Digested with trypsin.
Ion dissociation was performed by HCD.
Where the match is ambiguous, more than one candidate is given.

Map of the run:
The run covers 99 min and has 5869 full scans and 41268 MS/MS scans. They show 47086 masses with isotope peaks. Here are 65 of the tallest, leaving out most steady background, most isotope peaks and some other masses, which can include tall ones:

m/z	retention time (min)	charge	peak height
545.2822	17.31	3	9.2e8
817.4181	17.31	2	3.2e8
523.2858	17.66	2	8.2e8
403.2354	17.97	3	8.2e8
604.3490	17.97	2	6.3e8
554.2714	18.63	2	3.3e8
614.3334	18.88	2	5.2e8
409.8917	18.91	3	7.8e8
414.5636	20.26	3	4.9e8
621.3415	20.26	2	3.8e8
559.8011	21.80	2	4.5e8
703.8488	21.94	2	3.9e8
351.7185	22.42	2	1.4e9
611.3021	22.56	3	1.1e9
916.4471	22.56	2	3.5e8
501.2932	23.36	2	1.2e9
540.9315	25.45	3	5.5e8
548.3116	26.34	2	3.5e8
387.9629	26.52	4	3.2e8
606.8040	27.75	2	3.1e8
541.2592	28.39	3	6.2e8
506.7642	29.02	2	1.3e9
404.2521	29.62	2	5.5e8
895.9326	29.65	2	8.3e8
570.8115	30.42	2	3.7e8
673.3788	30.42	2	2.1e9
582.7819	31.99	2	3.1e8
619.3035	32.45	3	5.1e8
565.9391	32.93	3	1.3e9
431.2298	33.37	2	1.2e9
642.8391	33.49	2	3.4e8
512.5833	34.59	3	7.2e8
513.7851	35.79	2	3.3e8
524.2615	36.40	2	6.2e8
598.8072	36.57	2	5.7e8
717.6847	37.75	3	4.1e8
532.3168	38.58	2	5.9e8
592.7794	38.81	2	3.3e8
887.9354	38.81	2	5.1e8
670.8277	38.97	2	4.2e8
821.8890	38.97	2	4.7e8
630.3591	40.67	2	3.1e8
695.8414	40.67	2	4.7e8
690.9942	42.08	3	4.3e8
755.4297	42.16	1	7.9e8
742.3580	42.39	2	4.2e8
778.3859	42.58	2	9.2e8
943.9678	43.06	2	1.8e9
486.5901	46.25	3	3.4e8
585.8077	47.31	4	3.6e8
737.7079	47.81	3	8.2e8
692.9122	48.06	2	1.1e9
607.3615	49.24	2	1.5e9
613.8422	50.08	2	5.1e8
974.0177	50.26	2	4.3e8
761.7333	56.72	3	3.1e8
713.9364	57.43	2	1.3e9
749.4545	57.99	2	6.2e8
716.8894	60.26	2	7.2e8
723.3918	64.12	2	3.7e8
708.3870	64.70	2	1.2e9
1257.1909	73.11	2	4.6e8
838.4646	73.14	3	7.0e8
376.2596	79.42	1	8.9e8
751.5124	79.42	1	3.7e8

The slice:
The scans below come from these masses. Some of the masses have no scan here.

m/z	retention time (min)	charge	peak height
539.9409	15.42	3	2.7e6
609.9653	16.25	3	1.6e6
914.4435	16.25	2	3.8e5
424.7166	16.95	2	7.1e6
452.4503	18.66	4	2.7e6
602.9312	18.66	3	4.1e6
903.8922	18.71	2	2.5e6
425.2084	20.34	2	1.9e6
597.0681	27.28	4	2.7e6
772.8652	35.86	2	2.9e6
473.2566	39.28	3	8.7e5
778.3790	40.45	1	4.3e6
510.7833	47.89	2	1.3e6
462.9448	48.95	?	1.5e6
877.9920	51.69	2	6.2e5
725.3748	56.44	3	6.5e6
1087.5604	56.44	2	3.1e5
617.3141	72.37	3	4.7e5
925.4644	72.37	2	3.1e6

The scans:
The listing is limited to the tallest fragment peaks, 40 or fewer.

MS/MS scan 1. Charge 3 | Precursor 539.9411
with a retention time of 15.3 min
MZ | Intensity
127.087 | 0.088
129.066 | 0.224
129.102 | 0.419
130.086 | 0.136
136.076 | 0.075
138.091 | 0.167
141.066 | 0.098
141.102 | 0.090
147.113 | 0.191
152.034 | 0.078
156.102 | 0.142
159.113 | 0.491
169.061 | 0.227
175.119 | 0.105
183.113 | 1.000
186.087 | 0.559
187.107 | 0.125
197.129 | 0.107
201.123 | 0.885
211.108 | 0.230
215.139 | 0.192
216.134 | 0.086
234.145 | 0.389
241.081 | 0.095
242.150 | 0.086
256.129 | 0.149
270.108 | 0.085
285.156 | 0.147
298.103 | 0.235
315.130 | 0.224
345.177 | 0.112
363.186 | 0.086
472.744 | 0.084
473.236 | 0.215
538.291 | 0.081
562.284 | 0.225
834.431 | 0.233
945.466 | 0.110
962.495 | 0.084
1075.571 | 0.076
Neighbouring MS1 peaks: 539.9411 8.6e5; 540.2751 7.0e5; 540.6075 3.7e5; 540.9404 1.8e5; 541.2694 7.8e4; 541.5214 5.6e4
Hits:
1) EVGQEIQSK[Carbamidomethyl]AQESK - 0.75
2) other - 0.25
What each peak is: 147.113 (y1 +K), 234.145 (y2 +S), 363.186 (y3 +E), 562.284 (y5 +AQ), 834.431 (y7 +SK[Carbamidomethyl]), 962.495 (y8 +Q), 1075.571 (y9 +I), 538.291 (y9 2+), 129.102 (y1-H2O), 130.086 (y1-NH3), 216.134 (y2-H2O), 345.177 (y3-H2O), 473.236 (y4-H2O), 945.466 (y8-NH3), 472.744 (y8-H2O 2+), 211.108 (b2-H2O), 201.123 (a2), 285.156 (VGQ internal), 315.130 (GQE internal)

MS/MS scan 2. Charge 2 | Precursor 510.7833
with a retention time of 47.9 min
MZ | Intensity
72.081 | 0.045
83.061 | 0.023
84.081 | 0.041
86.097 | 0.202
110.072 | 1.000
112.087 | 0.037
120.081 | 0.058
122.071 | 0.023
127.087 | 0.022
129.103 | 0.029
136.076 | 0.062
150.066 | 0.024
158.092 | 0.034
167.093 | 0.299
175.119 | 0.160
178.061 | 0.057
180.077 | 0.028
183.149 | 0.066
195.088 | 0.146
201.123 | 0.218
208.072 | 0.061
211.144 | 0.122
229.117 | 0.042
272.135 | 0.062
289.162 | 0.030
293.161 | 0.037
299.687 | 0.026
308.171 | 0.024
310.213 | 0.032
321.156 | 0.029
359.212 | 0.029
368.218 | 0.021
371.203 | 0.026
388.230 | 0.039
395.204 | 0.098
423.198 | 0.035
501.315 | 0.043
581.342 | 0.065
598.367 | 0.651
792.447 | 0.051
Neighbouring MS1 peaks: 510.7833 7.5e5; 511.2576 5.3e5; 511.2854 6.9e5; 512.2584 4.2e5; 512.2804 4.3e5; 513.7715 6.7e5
Hits:
1) DLGHPLVNR - 0.99
What each peak is: 175.119 (y1 +R), 289.162 (y2 +N), 388.230 (y3 +V), 501.315 (y4 +L), 598.367 (y5 +P), 299.687 (y5 2+), 368.218 (y6 2+ +H), 792.447 (y7 +G), 229.117 (b2 +DL), 423.198 (b4 +GH), 158.092 (y1-NH3), 272.135 (y2-NH3), 371.203 (y3-NH3), 581.342 (y5-NH3), 201.123 (a2), 395.204 (a4), 167.093 (GH-CO internal), 183.149 (PL-CO internal), 195.088 (GH internal), 211.144 (PL internal), 308.171 (LGH internal), 310.213 (PLV internal), 72.081 (V immonium), 86.097 (L/I immonium), 110.072 (H immonium), 112.087 (R-NH3 immonium)

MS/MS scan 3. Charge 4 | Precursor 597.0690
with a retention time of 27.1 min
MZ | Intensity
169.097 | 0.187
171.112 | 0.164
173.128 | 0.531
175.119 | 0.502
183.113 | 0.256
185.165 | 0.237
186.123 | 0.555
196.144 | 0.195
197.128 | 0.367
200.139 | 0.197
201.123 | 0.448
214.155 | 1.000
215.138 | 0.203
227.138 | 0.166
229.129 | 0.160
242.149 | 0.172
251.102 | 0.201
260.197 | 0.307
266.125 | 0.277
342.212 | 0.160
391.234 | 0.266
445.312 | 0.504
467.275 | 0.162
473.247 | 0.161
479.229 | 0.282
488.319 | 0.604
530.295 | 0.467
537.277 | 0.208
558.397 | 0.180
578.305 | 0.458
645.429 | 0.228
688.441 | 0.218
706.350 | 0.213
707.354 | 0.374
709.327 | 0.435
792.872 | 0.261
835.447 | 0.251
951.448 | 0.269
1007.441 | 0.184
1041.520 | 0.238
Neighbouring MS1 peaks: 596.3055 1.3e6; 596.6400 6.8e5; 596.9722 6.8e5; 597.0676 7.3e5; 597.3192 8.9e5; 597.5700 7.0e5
Hits:
1) LAQHQPTQHPTSEELSIGK[Carbamyl]IK - 0.25
2) other - 0.75
What each peak is: 260.197 (y2 +IK), 488.319 (y4 +GK[Carbamyl]), 688.441 (y6 +SI), 578.305 (b5), 1041.520 (b9), 792.872 (b14 2+)

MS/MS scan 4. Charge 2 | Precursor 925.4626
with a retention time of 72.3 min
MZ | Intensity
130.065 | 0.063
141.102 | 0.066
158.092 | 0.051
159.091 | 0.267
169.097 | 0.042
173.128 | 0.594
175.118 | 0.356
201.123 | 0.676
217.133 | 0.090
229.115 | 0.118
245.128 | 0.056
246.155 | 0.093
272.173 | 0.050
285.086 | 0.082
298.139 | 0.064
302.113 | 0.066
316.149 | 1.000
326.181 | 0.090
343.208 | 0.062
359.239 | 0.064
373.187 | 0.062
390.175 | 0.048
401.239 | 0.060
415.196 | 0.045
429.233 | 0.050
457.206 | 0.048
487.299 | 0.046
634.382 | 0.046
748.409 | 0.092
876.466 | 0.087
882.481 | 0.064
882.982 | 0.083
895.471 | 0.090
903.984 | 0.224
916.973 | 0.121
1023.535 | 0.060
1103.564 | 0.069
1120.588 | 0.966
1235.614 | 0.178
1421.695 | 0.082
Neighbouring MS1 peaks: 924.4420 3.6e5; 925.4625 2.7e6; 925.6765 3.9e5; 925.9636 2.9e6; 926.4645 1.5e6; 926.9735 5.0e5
Hits:
1) SLDLWDPFQNFQLAR - 0.99
What each peak is: 175.118 (y1 +R), 246.155 (y2 +A), 359.239 (y3 +L), 487.299 (y4 +Q), 748.409 (y6 +NF), 876.466 (y7 +Q), 1023.535 (y8 +F), 1120.588 (y9 +P), 1235.614 (y10 +D), 1421.695 (y11 +W), 201.123 (b2 +SL), 316.149 (b3 +D), 429.233 (b4 +L), 158.092 (y1-NH3), 1103.564 (y9-NH3), 298.139 (b3-H2O), 173.128 (a2), 401.239 (a4), 217.133 (PF-CO internal), 229.115 (LD internal), 245.128 (PF internal), 302.113 (WD internal), 373.187 (PFQ internal), 390.175 (FQN internal), 415.196 (DLW internal), 159.091 (W immonium)

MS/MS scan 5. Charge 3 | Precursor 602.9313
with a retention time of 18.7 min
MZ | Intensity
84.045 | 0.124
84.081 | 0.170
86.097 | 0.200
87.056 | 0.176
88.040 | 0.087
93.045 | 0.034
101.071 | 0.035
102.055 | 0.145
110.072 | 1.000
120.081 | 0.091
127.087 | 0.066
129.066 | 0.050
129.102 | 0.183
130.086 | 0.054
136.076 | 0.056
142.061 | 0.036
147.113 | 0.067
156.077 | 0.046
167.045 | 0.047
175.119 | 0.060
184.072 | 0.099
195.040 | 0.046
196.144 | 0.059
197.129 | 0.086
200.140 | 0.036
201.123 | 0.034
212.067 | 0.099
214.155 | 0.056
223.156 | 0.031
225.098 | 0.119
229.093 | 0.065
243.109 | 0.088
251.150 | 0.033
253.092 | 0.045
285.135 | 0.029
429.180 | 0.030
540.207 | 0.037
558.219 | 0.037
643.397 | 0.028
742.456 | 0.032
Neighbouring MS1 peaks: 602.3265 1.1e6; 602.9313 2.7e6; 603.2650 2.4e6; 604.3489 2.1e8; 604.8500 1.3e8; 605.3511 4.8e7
Hits:
1) NNEGSFHLNHVEADHS - 0.90
What each peak is: 243.109 (y2 +HS), 429.180 (y4 +AD), 558.219 (y5 +E), 229.093 (b2 +NN), 88.040 (y1-H2O), 225.098 (y2-H2O), 540.207 (y5-H2O), 212.067 (b2-NH3), 87.056 (a1), 223.156 (HL-CO internal), 251.150 (HL internal), 253.092 (DH internal), 285.135 (FH internal), 84.045 (E-H2O immonium), 86.097 (L/I immonium), 102.055 (E immonium), 110.072 (H immonium), 120.081 (F immonium)

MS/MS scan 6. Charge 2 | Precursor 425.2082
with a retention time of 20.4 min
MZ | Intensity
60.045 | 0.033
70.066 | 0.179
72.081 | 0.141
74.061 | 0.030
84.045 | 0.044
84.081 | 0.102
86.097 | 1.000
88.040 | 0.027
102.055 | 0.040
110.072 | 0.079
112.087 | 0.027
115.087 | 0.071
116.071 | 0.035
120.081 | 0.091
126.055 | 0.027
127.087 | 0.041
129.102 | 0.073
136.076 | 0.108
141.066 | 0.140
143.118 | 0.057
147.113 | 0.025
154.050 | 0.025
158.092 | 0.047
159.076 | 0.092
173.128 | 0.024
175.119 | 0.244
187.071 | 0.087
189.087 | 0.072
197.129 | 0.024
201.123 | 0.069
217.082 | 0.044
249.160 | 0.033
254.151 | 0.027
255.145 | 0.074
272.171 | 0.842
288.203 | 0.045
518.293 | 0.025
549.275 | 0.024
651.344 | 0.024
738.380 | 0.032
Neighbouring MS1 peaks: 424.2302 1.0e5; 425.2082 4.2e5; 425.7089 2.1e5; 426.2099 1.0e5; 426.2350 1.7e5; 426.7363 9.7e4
Hits:
1) ADLYN[Deamidated]PR - 0.85
2) other - 0.15
What each peak is: 175.119 (y1 +R), 272.171 (y2 +P), 187.071 (b2 +AD), 158.092 (y1-NH3), 255.145 (y2-NH3), 159.076 (a2), 70.066 (P immonium), 86.097 (L/I immonium), 88.040 (D immonium), 112.087 (R-NH3 immonium), 136.076 (Y immonium)

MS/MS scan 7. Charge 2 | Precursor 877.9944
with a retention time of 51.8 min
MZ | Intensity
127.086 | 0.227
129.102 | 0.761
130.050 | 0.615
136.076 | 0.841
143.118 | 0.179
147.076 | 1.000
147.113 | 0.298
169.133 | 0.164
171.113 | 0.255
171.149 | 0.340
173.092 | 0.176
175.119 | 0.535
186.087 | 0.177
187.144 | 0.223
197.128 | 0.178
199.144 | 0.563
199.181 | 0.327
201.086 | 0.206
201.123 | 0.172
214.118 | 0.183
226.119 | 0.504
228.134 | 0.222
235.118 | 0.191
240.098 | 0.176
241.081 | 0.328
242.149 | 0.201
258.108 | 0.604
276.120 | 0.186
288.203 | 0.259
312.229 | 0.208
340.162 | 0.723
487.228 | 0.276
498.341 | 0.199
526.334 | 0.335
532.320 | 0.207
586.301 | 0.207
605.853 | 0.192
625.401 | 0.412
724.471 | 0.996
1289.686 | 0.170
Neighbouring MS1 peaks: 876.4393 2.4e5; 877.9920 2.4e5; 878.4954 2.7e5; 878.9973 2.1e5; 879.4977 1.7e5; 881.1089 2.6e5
Hits:
1) KGQLVVVPQNFVVAEQ - 0.90
What each peak is: 147.076 (y1 +Q), 276.120 (y2 +E), 526.334 (b5), 625.401 (b6 +V), 724.471 (b7 +V), 532.320 (b10 2+ +PQN), 605.853 (b11 2+ +F), 130.050 (y1-NH3), 258.108 (y2-H2O), 498.341 (a5), 312.229 (LVV internal), 340.162 (PQN internal), 487.228 (PQNF internal), 586.301 (PQNFV internal)

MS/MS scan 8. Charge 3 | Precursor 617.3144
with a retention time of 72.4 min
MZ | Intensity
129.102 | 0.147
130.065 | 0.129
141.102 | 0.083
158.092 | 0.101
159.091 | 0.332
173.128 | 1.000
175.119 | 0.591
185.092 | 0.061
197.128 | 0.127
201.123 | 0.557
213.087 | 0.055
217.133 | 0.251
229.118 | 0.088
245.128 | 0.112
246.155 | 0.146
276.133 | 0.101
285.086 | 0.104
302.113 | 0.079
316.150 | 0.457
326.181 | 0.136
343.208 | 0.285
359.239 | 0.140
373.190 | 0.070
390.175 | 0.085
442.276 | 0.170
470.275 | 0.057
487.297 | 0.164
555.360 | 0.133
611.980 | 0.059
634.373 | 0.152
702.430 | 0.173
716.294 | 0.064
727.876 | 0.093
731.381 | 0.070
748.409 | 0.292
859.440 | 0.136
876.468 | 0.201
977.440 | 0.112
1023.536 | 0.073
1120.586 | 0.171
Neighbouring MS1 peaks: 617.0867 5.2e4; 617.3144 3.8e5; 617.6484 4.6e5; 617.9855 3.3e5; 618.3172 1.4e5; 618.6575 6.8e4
The same neutral mass as scan 4, in a different charge state and at about the same time. The peaks in common include that scan's y1, y2, y3, y4, y6, y7, y8 and y9.
Hits:
1) SLDLWDPFQNFQLAR - 0.99
What each peak is: 175.119 (y1 +R), 246.155 (y2 +A), 359.239 (y3 +L), 487.297 (y4 +Q), 748.409 (y6 +NF), 876.468 (y7 +Q), 1023.536 (y8 +F), 1120.586 (y9 +P), 201.123 (b2 +SL), 316.150 (b3 +D), 158.092 (y1-NH3), 470.275 (y4-NH3), 731.381 (y6-NH3), 859.440 (y7-NH3), 173.128 (a2), 185.092 (DP-CO internal), 213.087 (DP internal), 217.133 (PF-CO internal), 229.118 (LD internal), 245.128 (PF internal), 276.133 (FQ internal), 302.113 (WD internal), 390.175 (FQN internal), 159.091 (W immonium)

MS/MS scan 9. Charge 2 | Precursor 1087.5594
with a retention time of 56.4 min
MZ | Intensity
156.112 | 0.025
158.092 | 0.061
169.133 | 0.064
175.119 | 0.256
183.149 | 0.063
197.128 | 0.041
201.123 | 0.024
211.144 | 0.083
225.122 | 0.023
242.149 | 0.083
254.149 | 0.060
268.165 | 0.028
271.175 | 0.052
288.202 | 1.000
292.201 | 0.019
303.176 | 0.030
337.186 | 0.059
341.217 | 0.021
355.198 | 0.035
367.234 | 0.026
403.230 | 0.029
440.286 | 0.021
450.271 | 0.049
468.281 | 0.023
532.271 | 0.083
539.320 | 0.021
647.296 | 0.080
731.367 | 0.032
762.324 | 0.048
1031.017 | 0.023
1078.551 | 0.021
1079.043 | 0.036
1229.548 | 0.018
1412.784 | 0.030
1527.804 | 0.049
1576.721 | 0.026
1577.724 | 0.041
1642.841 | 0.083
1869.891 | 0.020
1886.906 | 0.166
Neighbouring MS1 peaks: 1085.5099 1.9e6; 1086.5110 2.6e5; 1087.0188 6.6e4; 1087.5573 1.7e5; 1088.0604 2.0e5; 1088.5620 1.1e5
Hits:
1) LPVGTIAYLVNRDDDEDLR - 0.99
What each peak is: 175.119 (y1 +R), 288.202 (y2 +L), 403.230 (y3 +D), 532.271 (y4 +E), 647.296 (y5 +D), 762.324 (y6 +D), 1031.017 (y18 2+), 211.144 (b2 +LP), 367.234 (b4 +VG), 468.281 (b5 +T), 1412.784 (b13), 1527.804 (b14 +D), 1642.841 (b15 +D), 1886.906 (b17 +ED), 158.092 (y1-NH3), 271.175 (y2-NH3), 1576.721 (y13-NH3), 292.201 (b3-H2O), 450.271 (b5-H2O), 1869.891 (b17-NH3), 183.149 (a2), 440.286 (a5), 1078.551 (parent-H2O 2+), 1079.043 (parent-NH3 2+), 169.133 (PV-CO internal), 197.128 (PV internal), 254.149 (PVG internal), 355.198 (PVGT internal), 539.320 (PVGTIA internal), 1577.724 (y13-NH3 isotope)

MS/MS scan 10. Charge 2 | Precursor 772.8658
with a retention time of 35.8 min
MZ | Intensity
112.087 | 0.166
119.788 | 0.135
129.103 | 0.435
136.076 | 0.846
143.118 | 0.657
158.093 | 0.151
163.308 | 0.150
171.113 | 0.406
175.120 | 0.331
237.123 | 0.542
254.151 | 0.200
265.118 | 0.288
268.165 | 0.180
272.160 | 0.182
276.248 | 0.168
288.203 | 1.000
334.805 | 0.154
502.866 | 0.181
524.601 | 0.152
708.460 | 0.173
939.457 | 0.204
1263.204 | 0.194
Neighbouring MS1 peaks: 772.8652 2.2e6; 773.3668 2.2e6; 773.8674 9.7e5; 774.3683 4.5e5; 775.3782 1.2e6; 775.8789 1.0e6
Hits: none found

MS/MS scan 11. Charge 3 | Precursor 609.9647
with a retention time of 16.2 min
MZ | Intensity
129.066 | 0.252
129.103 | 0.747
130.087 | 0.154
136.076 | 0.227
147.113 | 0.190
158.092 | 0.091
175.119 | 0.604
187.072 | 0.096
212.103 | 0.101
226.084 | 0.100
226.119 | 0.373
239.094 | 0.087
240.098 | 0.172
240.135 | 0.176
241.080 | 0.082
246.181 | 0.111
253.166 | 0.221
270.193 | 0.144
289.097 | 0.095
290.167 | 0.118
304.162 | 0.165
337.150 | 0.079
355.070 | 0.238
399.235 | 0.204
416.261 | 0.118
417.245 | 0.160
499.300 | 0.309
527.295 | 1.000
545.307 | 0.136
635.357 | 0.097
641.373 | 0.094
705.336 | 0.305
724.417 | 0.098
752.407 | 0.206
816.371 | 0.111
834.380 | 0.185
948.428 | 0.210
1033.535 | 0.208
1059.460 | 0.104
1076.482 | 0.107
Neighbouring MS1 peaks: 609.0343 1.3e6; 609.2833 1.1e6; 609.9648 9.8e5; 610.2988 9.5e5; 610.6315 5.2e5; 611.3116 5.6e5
Hits:
1) LREQPQQNEC[Carbamidomethyl]QLER - 0.99
What each peak is: 175.119 (y1 +R), 304.162 (y2 +E), 417.245 (y3 +L), 545.307 (y4 +Q), 705.336 (y5 +C[Carbamidomethyl]), 834.380 (y6 +E), 948.428 (y7 +N), 1076.482 (y8 +Q), 270.193 (b2 +LR), 399.235 (b3 +E), 527.295 (b4 +Q), 752.407 (b6 +PQ), 158.092 (y1-NH3), 816.371 (y6-H2O), 1059.460 (y8-NH3), 253.166 (b2-NH3), 499.300 (a4), 724.417 (a6), 226.119 (QP internal), 289.097 (C[Carbamidomethyl]Q internal)

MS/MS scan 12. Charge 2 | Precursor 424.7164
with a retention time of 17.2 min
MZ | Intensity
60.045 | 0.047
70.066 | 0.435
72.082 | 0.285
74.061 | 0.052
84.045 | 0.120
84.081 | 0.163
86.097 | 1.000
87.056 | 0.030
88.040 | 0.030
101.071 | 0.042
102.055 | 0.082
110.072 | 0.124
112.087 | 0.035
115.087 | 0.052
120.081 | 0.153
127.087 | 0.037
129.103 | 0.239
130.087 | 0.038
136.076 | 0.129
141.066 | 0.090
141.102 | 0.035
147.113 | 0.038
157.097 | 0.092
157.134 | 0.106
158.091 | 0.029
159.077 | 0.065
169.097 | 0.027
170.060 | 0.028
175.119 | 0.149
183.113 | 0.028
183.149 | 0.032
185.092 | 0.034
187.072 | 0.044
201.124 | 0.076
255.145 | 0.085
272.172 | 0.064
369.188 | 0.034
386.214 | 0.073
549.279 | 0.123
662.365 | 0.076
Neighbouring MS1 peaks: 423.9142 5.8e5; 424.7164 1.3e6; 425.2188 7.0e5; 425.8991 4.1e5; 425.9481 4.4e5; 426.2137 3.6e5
Against scan 6, the neutral mass is about 0.98 Da lighter. Recurring here: that scan's b2, y1 and y2.
Hits:
1) ADLYNPR - 0.99
What each peak is: 175.119 (y1 +R), 272.172 (y2 +P), 386.214 (y3 +N), 549.279 (y4 +Y), 662.365 (y5 +L), 187.072 (b2 +AD), 158.091 (y1-NH3), 255.145 (y2-NH3), 369.188 (y3-NH3), 159.077 (a2), 70.066 (P immonium), 86.097 (L/I immonium), 87.056 (N immonium), 88.040 (D immonium), 112.087 (R-NH3 immonium), 136.076 (Y immonium)

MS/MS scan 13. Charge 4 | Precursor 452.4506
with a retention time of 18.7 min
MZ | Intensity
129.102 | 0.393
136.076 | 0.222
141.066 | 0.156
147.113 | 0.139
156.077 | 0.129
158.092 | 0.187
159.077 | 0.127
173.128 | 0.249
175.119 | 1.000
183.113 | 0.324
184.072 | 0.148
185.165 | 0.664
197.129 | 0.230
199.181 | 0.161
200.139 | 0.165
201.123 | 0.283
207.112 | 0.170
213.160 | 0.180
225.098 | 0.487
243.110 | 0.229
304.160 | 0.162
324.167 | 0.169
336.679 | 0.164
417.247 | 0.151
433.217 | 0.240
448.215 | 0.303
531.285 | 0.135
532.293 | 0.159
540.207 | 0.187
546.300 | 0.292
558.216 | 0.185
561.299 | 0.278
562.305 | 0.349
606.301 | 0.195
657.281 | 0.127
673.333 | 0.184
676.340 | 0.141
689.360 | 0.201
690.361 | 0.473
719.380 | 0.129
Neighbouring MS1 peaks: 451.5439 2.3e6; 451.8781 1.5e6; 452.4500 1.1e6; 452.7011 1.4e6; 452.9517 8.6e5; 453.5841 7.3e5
Hits:
1) NNEGSFHLNHVEADHS - 0.60
2) other - 0.40
What each peak is: 243.110 (y2 +HS), 558.216 (y5 +EAD), 657.281 (y6 +V), 225.098 (y2-H2O), 540.207 (y5-H2O)

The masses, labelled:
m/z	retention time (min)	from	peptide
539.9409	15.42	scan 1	EVGQEIQSK[Carbamidomethyl]AQESK (uncertain)
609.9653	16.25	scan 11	LREQPQQNEC[Carbamidomethyl]QLER
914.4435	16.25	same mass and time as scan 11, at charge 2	LREQPQQNEC[Carbamidomethyl]QLER
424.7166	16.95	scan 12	ADLYNPR
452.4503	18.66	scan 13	NNEGSFHLNHVEADHS (uncertain)
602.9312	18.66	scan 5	NNEGSFHLNHVEADHS
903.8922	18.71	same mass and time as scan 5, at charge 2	NNEGSFHLNHVEADHS
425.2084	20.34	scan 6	ADLYN[Deamidated]PR
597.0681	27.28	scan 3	LAQHQPTQHPTSEELSIGK[Carbamyl]IK (only a guess)
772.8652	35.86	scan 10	unlabelled
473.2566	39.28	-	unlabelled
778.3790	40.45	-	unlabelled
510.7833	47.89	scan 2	DLGHPLVNR
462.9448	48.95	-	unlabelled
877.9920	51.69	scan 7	KGQLVVVPQNFVVAEQ
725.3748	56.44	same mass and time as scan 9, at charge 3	LPVGTIAYLVNRDDDEDLR
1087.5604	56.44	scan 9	LPVGTIAYLVNRDDDEDLR
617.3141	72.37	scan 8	SLDLWDPFQNFQLAR
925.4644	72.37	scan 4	SLDLWDPFQNFQLAR